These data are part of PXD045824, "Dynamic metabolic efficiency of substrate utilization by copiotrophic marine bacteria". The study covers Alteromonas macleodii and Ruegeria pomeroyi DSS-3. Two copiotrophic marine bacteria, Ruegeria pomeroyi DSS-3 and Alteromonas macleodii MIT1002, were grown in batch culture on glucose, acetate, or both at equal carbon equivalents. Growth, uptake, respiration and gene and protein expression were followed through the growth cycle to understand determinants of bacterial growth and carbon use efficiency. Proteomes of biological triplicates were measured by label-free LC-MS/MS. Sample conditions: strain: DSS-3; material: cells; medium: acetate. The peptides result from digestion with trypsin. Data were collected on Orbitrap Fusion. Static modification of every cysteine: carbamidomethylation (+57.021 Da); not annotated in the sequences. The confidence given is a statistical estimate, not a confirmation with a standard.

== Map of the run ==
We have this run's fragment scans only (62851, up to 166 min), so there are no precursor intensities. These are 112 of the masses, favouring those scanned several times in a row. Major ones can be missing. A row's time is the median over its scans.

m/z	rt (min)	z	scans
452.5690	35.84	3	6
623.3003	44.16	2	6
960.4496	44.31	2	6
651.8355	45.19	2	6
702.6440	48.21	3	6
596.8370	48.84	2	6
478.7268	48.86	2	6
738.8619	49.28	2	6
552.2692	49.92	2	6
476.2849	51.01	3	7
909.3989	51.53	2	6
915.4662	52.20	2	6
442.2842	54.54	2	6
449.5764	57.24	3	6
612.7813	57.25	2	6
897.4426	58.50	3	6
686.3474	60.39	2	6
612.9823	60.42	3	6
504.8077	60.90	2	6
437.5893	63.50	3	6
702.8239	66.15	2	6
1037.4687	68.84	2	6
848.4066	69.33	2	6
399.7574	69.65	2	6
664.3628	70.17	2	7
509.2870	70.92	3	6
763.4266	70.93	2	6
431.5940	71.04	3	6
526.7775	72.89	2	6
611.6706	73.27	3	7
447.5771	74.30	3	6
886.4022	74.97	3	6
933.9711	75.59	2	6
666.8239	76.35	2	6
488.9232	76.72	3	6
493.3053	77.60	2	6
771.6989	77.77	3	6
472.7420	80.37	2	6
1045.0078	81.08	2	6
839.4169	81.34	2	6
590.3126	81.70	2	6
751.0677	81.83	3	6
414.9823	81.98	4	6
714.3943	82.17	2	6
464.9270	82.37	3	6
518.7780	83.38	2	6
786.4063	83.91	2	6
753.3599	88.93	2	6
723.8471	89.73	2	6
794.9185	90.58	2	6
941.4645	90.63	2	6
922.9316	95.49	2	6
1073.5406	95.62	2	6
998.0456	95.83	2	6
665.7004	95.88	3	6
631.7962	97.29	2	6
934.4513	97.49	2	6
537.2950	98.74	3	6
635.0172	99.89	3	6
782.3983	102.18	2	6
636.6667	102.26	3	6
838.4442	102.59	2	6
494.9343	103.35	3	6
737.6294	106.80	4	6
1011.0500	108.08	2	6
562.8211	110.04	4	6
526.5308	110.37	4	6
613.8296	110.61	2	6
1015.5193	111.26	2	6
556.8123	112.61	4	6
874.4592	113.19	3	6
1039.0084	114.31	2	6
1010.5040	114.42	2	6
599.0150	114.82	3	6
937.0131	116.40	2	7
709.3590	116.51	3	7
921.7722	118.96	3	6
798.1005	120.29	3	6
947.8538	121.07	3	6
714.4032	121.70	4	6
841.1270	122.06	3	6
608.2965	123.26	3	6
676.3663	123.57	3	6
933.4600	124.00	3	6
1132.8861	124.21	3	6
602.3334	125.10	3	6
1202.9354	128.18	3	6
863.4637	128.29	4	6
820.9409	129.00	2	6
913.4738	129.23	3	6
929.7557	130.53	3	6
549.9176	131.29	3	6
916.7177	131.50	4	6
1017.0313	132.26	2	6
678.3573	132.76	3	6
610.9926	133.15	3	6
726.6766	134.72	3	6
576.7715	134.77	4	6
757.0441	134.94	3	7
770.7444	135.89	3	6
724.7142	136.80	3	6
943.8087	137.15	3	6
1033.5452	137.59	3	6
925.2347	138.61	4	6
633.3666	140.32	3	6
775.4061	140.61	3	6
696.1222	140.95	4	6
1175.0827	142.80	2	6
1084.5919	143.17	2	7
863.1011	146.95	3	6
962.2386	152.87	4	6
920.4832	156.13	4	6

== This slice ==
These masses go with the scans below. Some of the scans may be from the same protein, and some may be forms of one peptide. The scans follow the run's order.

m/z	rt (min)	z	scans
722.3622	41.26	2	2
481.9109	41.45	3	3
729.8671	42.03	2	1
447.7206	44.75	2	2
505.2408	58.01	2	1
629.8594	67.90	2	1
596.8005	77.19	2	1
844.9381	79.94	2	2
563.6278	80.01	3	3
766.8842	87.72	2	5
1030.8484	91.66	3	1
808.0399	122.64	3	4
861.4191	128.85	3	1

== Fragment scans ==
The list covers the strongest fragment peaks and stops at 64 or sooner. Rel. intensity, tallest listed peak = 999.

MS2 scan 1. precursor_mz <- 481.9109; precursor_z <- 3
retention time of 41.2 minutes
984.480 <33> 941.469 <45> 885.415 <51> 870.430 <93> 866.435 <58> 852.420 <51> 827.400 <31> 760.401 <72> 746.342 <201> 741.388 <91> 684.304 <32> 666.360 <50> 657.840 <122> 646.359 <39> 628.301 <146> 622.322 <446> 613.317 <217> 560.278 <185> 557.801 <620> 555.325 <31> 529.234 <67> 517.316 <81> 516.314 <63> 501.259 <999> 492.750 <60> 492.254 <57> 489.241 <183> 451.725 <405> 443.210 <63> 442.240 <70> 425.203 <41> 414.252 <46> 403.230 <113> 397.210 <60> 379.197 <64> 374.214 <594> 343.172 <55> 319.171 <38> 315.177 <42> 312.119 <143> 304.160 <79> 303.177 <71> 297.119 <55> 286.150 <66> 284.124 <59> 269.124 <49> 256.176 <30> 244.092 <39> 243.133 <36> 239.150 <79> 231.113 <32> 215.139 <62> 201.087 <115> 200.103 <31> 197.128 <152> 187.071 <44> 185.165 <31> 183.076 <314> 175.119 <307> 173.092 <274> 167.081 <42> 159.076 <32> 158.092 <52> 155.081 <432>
Matched peaks:
175.119  y1 +R
303.177  y2 +Q
374.214  y3 +A
489.241  y4 +D
560.278  y5 +A
746.342  y7 +GE
451.725  y8(2+) +R
501.259  y9(2+) +V
557.801  y10(2+) +I
622.322  y11(2+) +E
657.840  y12(2+) +A
201.087  b2 +EA
443.210  b4 +EI
158.092  y1-NH3
286.150  y2-NH3
885.415  y8-NH3
984.480  y9-NH3
492.254  y9-H2O(2+)
492.750  y9-NH3(2+)
613.317  y11-H2O(2+)
183.076  b2-H2O
312.119  b3-H2O
425.203  b4-H2O
866.435  b8-H2O
173.092  a2
159.076  int(GE-CO)
187.071  int(GE)
200.103  int(AQ)
215.139  int(EI-CO)
243.133  int(EI)
256.176  int(VR)
343.172  int(RGE)
442.240  int(VRGE)
Matches:
- EAEIVRGEADAQR (prob. 99%)
Protein: Protein HflC (hflC, Q5LTT2)

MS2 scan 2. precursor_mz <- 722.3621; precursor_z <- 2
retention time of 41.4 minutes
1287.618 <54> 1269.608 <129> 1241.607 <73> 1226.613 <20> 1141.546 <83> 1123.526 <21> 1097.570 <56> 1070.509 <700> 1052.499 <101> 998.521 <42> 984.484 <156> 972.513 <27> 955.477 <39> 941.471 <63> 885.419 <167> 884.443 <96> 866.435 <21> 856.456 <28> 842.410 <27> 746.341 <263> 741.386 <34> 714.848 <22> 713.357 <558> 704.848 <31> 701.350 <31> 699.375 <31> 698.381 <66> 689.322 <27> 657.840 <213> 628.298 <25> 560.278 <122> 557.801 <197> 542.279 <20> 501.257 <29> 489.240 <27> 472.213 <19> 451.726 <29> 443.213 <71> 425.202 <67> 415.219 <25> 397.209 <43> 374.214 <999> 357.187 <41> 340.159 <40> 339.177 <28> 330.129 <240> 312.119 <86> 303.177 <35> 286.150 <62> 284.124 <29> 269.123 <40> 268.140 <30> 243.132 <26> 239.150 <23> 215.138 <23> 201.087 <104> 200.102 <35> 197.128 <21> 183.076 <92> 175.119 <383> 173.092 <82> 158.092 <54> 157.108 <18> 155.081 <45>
The same neutral mass as scan 1, in a different charge state and at about the same time. Shared peaks include that scan's y3, y4, y5, y7, y8(2+), y9(2+), y10(2+) and y12(2+).
Matched peaks:
175.119  y1 +R
303.177  y2 +Q
374.214  y3 +A
489.240  y4 +D
560.278  y5 +A
689.322  y6 +E
746.341  y7 +G
451.726  y8(2+) +R
501.257  y9(2+) +V
557.801  y10(2+) +I
657.840  y12(2+) +AE
201.087  b2 +EA
330.129  b3 +E
443.213  b4 +I
542.279  b5 +V
698.381  b6 +R
884.443  b8 +GE
955.477  b9 +A
1070.509  b10 +D
1141.546  b11 +A
1269.608  b12 +Q
157.108  y1-H2O
158.092  y1-NH3
286.150  y2-NH3
357.187  y3-NH3
472.213  y4-NH3
885.419  y8-NH3
984.484  y9-NH3
1097.570  y10-NH3
1226.613  y11-NH3
183.076  b2-H2O
312.119  b3-H2O
425.202  b4-H2O
866.435  b8-H2O
1052.499  b10-H2O
1123.526  b11-H2O
173.092  a2
415.219  a4
856.456  a8
1241.607  a12
713.357  prec-H2O(2+)
200.102  int(AQ)
215.138  int(EI-CO)
243.132  int(EI)
Matches:
- EAEIVRGEADAQR (prob. 99%)
Protein: Protein HflC (hflC, Q5LTT2)

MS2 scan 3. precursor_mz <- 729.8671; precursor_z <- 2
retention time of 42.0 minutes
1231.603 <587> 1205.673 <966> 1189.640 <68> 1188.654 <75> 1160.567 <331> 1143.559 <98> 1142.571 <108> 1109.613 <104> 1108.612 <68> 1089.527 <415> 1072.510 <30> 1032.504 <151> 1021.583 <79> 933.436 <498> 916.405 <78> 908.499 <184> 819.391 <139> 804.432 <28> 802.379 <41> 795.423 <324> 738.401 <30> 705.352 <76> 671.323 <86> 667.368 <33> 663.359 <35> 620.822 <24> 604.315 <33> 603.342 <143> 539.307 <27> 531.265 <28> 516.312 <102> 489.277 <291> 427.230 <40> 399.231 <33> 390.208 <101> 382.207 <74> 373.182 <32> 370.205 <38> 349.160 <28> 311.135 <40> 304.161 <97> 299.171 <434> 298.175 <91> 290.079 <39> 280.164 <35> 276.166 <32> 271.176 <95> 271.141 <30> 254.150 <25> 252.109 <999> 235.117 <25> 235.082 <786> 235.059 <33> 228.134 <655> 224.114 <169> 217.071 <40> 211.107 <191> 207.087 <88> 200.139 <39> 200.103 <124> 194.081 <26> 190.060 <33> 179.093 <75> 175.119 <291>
Matched peaks:
175.119  y1 +R
276.166  y2 +T
390.208  y3 +N
489.277  y4 +V
705.352  y6 +TD
819.391  y7 +N
933.436  y8 +N
1032.504  y9 +V
1089.527  y10 +G
1160.567  y11 +A
1231.603  y12 +A
228.134  b2 +VQ
299.171  b3 +A
370.205  b4 +A
427.230  b5 +G
373.182  y3-NH3
916.405  y8-NH3
671.323  y13-H2O(2+)
211.107  b2-NH3
200.139  a2
271.176  a3
399.231  a5
200.103  int(QA)
271.141  int(QAA)
Matches:
- VQAAGVNNTDVNTR (prob. 99%)
Protein: Alcohol dehydrogenase, zinc-containing (SPO3399, Q5LN13)
Another precursor seems to contribute: NHPSLIGAQHQVR/2 at m/z 728.89, with b2 252.109, b3 349.160, y4 539.307, y6 738.401, y7 795.423, y8 908.499, y9 1021.583, y10 1108.612, y11 1205.673

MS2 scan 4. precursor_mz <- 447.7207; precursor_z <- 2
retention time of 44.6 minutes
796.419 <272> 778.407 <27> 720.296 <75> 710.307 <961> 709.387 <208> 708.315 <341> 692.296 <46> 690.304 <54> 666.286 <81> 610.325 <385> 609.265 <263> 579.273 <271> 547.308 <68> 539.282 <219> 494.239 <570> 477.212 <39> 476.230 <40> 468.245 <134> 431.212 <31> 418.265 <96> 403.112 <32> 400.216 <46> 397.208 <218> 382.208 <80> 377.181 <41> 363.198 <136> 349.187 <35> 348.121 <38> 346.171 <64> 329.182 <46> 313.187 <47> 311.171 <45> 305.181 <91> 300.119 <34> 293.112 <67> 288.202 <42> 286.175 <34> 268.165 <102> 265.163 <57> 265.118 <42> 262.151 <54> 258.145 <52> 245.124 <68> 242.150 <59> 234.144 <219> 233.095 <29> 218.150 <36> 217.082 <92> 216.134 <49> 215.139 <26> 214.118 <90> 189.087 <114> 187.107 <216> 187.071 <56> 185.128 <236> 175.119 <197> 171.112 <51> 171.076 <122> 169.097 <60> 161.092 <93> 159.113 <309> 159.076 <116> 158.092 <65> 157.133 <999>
Matched peaks:
175.119  y1 +R
262.151  y2 +S
363.198  y3 +T
494.239  y4 +M
609.265  y5 +D
710.307  y6 +T
185.128  b2 +AI
286.175  b3 +T
158.092  y1-NH3
245.124  y2-NH3
346.171  y3-NH3
476.230  y4-H2O
477.212  y4-NH3
692.296  y6-H2O
268.165  b3-H2O
157.133  a2
161.092  int(TS-CO)
171.076  int(TS-H2O)
189.087  int(TS)
215.139  int(IT)
217.082  int(TD)
233.095  int(MT)
348.121  int(TDM)
Matches:
- AITDMTSR (prob. 99%)
Protein: NADH dehydrogenase I, M subunit (nuoM, Q5LPT5)
Another precursor seems to contribute: VSVAAAYSK/2 at m/z 448.25, with b2 187.107, y2 234.144, y3 397.208, y4 468.245, y5 539.282, y7 709.387, y8 796.419

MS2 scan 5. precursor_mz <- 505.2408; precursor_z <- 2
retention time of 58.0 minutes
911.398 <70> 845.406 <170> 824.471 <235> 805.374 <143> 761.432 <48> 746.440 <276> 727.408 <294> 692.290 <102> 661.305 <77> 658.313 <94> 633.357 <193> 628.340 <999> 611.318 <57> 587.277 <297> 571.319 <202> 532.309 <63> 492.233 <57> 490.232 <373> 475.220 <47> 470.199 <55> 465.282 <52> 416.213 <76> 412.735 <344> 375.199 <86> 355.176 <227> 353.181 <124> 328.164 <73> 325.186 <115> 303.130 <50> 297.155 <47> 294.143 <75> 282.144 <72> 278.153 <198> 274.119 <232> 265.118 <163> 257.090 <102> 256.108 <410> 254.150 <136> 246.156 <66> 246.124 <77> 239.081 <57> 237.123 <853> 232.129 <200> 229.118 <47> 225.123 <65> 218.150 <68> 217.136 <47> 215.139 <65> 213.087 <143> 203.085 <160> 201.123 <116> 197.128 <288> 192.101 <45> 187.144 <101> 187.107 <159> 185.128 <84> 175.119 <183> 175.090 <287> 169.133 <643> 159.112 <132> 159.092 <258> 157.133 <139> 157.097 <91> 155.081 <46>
Matched peaks: none made
Matches: unknown

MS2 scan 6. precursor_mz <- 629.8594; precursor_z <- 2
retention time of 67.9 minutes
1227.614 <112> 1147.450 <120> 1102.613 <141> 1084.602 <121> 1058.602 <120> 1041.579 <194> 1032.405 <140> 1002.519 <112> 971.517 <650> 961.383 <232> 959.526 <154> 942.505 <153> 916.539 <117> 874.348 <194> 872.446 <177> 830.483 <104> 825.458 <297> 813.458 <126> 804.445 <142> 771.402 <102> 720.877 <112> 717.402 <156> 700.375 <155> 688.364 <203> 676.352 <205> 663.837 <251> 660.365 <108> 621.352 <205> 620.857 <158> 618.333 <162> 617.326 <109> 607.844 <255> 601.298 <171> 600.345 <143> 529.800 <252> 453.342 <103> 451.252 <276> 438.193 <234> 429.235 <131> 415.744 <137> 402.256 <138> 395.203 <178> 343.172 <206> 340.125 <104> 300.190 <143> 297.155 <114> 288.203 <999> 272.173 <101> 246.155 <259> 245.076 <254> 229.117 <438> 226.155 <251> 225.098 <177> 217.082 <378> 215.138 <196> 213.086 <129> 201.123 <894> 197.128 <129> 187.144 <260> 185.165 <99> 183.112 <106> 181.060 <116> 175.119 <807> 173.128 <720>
Matched peaks:
175.119  y1 +R
402.256  y3 +AR
618.333  y5 +SE
717.402  y6 +V
830.483  y7 +L
415.744  y7(2+)
959.526  y8 +E
1058.602  y9 +V
529.800  y9(2+)
201.123  b2 +TV
300.190  b3 +V
429.235  b4 +E
1084.602  b10
601.298  y5-NH3
700.375  y6-NH3
813.458  y7-NH3
942.505  y8-NH3
1041.579  y9-NH3
183.112  b2-H2O
173.128  a2
620.857  prec-H2O(2+)
621.352  prec-NH3(2+)
Matches:
- TVVELVSEARR (prob. 99%)
Protein: Protein HflC (hflC, Q5LTT2)

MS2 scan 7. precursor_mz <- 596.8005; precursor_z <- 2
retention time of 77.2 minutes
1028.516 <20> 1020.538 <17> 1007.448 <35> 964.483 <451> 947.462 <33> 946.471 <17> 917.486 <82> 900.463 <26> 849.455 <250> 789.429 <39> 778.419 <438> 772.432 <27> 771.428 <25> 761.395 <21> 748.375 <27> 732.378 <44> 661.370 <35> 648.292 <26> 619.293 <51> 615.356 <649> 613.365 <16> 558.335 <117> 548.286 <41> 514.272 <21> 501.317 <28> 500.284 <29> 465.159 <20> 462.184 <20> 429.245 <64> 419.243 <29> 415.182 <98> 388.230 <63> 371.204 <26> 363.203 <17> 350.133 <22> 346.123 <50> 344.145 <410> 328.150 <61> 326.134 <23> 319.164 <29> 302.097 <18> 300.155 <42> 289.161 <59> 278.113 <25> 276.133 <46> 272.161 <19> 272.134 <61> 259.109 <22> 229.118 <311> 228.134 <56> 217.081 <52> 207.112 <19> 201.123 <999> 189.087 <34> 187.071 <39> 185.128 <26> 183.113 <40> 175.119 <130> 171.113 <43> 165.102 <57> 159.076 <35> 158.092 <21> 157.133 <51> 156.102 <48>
Matched peaks:
175.119  y1 +R
289.161  y2 +N
388.230  y3 +V
501.317  y4 +L
558.335  y5 +G
615.356  y6 +G
778.419  y7 +Y
849.455  y8 +A
964.483  y9 +D
229.118  b2 +DI
344.145  b3 +D
415.182  b4 +A
158.092  y1-NH3
272.134  y2-NH3
371.204  y3-NH3
761.395  y7-NH3
946.471  y9-H2O
947.462  y9-NH3
326.134  b3-H2O
201.123  a2
159.076  int(DA-CO)
171.113  int(GL)
187.071  int(DA)
228.134  int(GGL)
278.113  int(YGG)
300.155  int(IDA)
350.133  int(DAY)
Matches:
- DIDAYGGLVNR (prob. 99%)
Protein: NADH dehydrogenase I, M subunit (nuoM, Q5LPT5)
Another precursor seems to contribute: FQQQIEMLR/2 at m/z 596.81, with b2 276.133, y3 419.243, y4 548.286, y5 661.370, y6 789.429, y7 917.486

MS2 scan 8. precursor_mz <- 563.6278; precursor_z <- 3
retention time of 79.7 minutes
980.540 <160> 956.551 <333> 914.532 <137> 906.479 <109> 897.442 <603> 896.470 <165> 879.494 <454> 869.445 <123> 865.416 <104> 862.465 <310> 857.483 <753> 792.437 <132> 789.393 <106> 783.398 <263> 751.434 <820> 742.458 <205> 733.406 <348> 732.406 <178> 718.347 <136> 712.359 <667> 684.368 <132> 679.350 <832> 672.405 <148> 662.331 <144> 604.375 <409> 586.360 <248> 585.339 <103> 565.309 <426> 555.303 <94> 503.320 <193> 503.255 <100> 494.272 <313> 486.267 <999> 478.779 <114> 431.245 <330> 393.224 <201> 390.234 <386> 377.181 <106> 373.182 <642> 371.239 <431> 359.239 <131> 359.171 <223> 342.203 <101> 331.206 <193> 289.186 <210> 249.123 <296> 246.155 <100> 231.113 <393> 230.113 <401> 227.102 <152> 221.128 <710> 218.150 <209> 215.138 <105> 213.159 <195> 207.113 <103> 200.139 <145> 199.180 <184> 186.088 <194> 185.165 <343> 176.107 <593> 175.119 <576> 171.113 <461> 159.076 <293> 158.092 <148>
Matched peaks:
175.119  y1 +R
246.155  y2 +A
393.224  y3 +F
494.272  y4 +T
565.309  y5 +A
679.350  y6 +N
792.437  y7 +L
906.479  y8 +N
373.182  b3 +RTD
486.267  b4 +L
712.359  b6 +PE
783.398  b7 +A
897.442  b8 +N
158.092  y1-NH3
662.331  y6-NH3
684.368  a6
869.445  a8
Matches:
- RTDLPEANLNATFAR (prob. 99%)
Protein: Protein HflC (hflC, Q5LTT2)

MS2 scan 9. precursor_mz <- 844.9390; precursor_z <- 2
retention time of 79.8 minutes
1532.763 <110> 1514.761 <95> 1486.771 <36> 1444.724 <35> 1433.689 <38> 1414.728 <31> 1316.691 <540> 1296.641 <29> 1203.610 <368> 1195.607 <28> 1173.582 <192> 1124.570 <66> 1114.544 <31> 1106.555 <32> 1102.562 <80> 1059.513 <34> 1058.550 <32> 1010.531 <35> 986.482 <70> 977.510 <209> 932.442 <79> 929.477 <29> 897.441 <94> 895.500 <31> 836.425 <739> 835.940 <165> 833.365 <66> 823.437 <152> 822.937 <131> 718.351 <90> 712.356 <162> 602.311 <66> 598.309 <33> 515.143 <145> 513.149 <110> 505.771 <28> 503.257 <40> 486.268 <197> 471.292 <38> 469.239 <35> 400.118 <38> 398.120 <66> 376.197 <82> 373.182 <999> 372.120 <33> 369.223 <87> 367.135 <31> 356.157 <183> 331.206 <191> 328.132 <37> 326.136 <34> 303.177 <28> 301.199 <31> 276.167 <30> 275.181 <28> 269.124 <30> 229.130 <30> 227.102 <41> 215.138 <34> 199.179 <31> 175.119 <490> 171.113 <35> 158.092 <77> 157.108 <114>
The same neutral mass as scan 8, at another charge and at about the same time. Shared peaks include scan 8's b3, b4, b6, b8 and y1.
Matched peaks:
175.119  y1 +R
977.510  y9
1106.555  y10 +E
1203.610  y11 +P
602.311  y11(2+)
1316.691  y12 +L
1532.763  y14 +TD
373.182  b3 +RTD
486.268  b4 +L
712.356  b6 +PE
897.441  b8 +AN
1010.531  b9 +L
505.771  b9(2+)
1124.570  b10 +N
1195.607  b11 +A
598.309  b11(2+)
1296.641  b12 +T
1514.761  b14 +FA
157.108  y1-H2O
158.092  y1-NH3
229.130  y2-NH3
376.197  y3-NH3
356.157  b3-NH3
469.239  b4-NH3
1486.771  a14
835.940  prec-H2O(2+)
836.425  prec-NH3(2+)
227.102  int(PE)
Matches:
- RTDLPEANLNATFAR (prob. 99%)
Protein: Protein HflC (hflC, Q5LTT2)

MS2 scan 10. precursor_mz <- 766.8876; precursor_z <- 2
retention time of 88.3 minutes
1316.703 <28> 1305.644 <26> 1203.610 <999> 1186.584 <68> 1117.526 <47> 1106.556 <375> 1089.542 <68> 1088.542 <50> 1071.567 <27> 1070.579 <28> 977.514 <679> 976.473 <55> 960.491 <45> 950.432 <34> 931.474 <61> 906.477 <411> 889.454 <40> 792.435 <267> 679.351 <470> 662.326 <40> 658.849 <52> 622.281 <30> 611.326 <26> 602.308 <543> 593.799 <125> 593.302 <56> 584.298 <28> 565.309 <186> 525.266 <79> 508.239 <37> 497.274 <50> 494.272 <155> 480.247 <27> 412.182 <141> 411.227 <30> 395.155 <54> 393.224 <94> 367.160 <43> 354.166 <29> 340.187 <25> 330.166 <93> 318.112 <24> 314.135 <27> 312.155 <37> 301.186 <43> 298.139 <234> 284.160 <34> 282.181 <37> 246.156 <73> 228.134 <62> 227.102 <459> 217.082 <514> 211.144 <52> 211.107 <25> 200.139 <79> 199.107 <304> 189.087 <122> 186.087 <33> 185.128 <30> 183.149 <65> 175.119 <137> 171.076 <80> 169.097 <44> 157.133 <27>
Relative to scan 8, this peptide measures about 156.10 Da lighter. Shared peaks include that scan's y1, y2, y3, y4, y5, y6, y7 and y8. Shifted by that mass: scan 8's b3 to 217.082 (b2 here), b4 to 330.166 (b3 here).
Matched peaks:
175.119  y1 +R
246.156  y2 +A
393.224  y3 +F
494.272  y4 +T
565.309  y5 +A
679.351  y6 +N
792.435  y7 +L
906.477  y8 +N
977.514  y9 +A
1106.556  y10 +E
1203.610  y11 +P
602.308  y11(2+)
1316.703  y12 +L
658.849  y12(2+)
217.082  b2 +TD
330.166  b3 +L
662.326  y6-NH3
889.454  y8-NH3
960.491  y9-NH3
1088.542  y10-H2O
1186.584  y11-NH3
593.302  y11-H2O(2+)
593.799  y11-NH3(2+)
312.155  b3-H2O
189.087  a2
183.149  int(LP-CO)
186.087  int(AN)
199.107  int(PE-CO)
200.139  int(NL-CO)
211.144  int(LP)
227.102  int(PE)
228.134  int(NL)
298.139  int(PEA)
340.187  int(LPE)
411.227  int(LPEA)
412.182  int(PEAN)
525.266  int(PEANL)
1089.542  y10-H2O isotope
Matches:
- TDLPEANLNATFAR (prob. 99%)
Protein: Protein HflC (hflC, Q5LTT2)

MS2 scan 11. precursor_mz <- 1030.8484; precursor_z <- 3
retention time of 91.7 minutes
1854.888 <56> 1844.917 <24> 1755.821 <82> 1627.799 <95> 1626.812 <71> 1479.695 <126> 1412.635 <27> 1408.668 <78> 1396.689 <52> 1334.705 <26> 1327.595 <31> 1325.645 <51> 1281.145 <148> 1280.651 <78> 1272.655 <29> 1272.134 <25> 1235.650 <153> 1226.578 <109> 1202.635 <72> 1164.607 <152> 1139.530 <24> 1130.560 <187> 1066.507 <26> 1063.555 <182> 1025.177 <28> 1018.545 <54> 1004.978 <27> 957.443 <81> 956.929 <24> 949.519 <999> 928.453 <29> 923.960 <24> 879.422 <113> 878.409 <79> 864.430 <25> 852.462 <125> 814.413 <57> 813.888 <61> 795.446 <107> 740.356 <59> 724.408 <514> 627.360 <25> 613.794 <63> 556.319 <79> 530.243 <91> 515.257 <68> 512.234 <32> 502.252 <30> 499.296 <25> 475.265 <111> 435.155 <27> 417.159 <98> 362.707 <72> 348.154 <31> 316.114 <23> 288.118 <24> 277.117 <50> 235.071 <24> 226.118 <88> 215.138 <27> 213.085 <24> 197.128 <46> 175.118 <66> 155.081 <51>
Matched peaks: none made
Matches: unknown

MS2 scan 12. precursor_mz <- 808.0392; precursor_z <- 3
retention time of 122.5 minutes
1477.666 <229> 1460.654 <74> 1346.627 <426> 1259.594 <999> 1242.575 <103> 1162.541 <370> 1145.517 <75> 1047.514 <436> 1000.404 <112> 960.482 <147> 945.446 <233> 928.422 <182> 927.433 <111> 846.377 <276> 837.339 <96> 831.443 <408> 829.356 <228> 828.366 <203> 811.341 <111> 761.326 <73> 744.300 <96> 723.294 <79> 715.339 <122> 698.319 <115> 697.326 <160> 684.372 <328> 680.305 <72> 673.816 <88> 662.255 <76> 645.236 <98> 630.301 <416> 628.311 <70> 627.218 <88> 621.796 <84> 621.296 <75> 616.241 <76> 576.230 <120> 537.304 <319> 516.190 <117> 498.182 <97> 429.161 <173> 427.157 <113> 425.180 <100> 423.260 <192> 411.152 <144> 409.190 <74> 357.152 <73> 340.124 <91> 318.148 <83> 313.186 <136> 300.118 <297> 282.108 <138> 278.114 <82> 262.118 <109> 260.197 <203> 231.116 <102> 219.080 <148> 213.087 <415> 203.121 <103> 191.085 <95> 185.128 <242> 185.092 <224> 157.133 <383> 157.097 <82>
Matched peaks:
260.197  y2 +LK
423.260  y3 +Y
537.304  y4 +N
684.372  y5 +F
831.443  y6 +F
960.482  y7 +E
1047.514  y8 +S
1162.541  y9 +D
1259.594  y10 +P
630.301  y10(2+)
1346.627  y11 +S
673.816  y11(2+)
1477.666  y12 +M
185.128  b2 +AL
313.186  b3 +Q
628.311  b7
715.339  b8 +S
846.377  b9 +M
945.446  b10 +V
621.296  y10-H2O(2+)
697.326  b8-H2O
828.366  b9-H2O
829.356  b9-NH3
927.433  b10-H2O
928.422  b10-NH3
1145.517  b12-H2O
157.133  a2
157.097  int(SP-CO)
185.092  int(SP)
191.085  int(SM-CO)
203.121  int(MV-CO)
213.087  int(PD)
219.080  int(SM)
231.116  int(MV)
262.118  int(FN)
278.114  int(NY)
282.108  int(SPD-H2O)
300.118  int(SPD)
318.148  int(SMV)
357.152  int(QGGN)
409.190  int(FFN)
425.180  int(FNY)
429.161  int(PDSE)
576.230  int(PDSEF)
723.294  int(PDSEFF)
621.796  y10-H2O(2+) isotope
Matches:
- ALQGGNSSMVMSPDSEFFNYLK (prob. 99%)
Protein: Protein HflC (hflC, Q5LTT2)

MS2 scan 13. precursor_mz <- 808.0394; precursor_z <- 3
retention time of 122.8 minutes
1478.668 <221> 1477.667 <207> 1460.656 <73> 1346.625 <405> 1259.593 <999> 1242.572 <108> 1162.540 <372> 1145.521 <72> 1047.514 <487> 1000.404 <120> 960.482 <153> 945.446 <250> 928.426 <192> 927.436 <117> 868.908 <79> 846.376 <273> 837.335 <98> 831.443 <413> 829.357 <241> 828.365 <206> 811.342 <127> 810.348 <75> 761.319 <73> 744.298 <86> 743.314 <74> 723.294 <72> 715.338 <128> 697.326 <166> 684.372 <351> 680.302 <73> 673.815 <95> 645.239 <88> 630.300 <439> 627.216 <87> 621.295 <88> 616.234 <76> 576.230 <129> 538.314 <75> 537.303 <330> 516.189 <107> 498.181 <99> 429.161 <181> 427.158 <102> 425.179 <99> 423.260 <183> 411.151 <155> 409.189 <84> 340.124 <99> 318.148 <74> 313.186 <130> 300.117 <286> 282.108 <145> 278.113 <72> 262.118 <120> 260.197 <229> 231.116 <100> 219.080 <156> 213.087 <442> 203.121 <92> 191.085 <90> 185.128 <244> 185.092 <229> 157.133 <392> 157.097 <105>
The same precursor as scan 12 and at about the same time. Recurring here: scan 12's y7, y8, y9, y10, y10(2+), y11, y11(2+) and y12.
Matched peaks:
260.197  y2 +LK
423.260  y3 +Y
537.303  y4 +N
684.372  y5 +F
831.443  y6 +F
960.482  y7 +E
1047.514  y8 +S
1162.540  y9 +D
1259.593  y10 +P
630.300  y10(2+)
1346.625  y11 +S
673.815  y11(2+)
1477.667  y12 +M
185.128  b2 +AL
313.186  b3 +Q
715.338  b8
846.376  b9 +M
945.446  b10 +V
621.295  y10-H2O(2+)
697.326  b8-H2O
828.365  b9-H2O
829.357  b9-NH3
927.436  b10-H2O
928.426  b10-NH3
157.133  a2
157.097  int(SP-CO)
185.092  int(SP)
191.085  int(SM-CO)
203.121  int(MV-CO)
213.087  int(PD)
219.080  int(SM)
231.116  int(MV)
262.118  int(FN)
278.113  int(NY)
282.108  int(SPD-H2O)
300.117  int(SPD)
318.148  int(SMV)
409.189  int(FFN)
425.179  int(FNY)
429.161  int(PDSE)
576.230  int(PDSEF)
723.294  int(PDSEFF)
1478.668  y12 isotope
Matches:
- ALQGGNSSMVMSPDSEFFNYLK (prob. 99%)
Protein: Protein HflC (hflC, Q5LTT2)

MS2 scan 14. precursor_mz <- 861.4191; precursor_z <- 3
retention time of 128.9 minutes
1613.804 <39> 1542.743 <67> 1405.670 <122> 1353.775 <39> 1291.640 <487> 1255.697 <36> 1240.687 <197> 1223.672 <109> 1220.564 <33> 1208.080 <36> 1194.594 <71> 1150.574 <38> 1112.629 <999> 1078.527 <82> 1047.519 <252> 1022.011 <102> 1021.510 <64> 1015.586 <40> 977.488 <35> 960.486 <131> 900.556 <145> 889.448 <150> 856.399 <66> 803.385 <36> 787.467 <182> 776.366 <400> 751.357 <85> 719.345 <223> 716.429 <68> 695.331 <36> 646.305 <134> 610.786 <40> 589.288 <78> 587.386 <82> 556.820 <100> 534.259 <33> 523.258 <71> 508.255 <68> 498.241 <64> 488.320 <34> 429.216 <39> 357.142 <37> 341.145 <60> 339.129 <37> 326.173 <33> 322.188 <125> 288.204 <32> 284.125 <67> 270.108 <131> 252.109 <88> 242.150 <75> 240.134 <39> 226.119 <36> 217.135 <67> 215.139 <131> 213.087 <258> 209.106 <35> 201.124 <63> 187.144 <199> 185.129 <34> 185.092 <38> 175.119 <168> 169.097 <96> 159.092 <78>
Matched peaks:
175.119  y1 +R
322.188  y2 +F
226.119  y3(2+) +E
508.255  y4 +G
719.345  y6 +PN
776.366  y7 +G
889.448  y8 +L
960.486  y9 +A
1047.519  y10 +S
1194.594  y11 +F
1291.640  y12 +P
1405.670  y13 +N
1542.743  y14 +H
1613.804  y15 +A
1021.510  y18(2+) +WEI
169.097  b2 +AP
284.125  b3 +D
341.145  b4 +G
856.399  b8
589.288  b11(2+) +IAH
646.305  b12(2+) +N
523.258  b6-H2O
803.385  b15-NH3(2+)
185.092  int(PD-CO)
185.129  int(IA)
201.124  int(SI)
213.087  int(PD)
242.150  int(ALG)
252.109  int(HN)
270.108  int(PDG)
357.142  int(PDGS)
429.216  int(IWE)
159.092  immonium W
1022.011  y18(2+) isotope
Matches:
- APDGSIWEIAHNPFSALGPNGEFR (prob. 99%)
Protein: Glyoxalase family protein (SPO1287, Q5LTX3)
Another precursor seems to contribute: TLSTMLAQAGGVTIQPDIAEVTVIR/3 at m/z 862.14, with b2 215.139, y2 288.204, y4 488.320, b5 534.259, y5 587.386, y6 716.429, y7 787.467, y8 900.556, y10 1112.629, y11 1240.687, y12 1353.775

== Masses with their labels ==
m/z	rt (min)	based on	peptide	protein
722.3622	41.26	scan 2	EAEIVRGEADAQR	hflC
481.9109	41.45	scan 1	EAEIVRGEADAQR	hflC
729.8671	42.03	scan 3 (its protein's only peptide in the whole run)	VQAAGVNNTDVNTR	Alcohol dehydrogenase, zinc-containing (Q5LN13) (rests on one peptide)
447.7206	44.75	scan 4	AITDMTSR	nuoM
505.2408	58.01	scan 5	not assigned	-
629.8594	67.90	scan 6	TVVELVSEARR	hflC
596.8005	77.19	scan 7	DIDAYGGLVNR	nuoM
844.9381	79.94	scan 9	RTDLPEANLNATFAR	hflC
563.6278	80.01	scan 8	RTDLPEANLNATFAR	hflC
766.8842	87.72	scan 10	TDLPEANLNATFAR	hflC
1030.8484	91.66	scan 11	not assigned	-
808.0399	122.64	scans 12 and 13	ALQGGNSSMVMSPDSEFFNYLK	hflC
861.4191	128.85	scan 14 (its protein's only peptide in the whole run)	APDGSIWEIAHNPFSALGPNGEFR	Glyoxalase family protein (Q5LTX3) (rests on one peptide)

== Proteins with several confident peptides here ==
- Scans 1, 2, 6, 8, 9, 10, 12 and 13: 5 peptides of Protein HflC (hflC, Q5LTT2). These scans cover residues 169-183, 213-236 and 263-284 of its 291 residues.
- Scans 4 and 7: 2 peptides of NADH dehydrogenase I, M subunit (nuoM, Q5LPT5). These scans cover residues 368-378 and 453-460 of its 513 residues.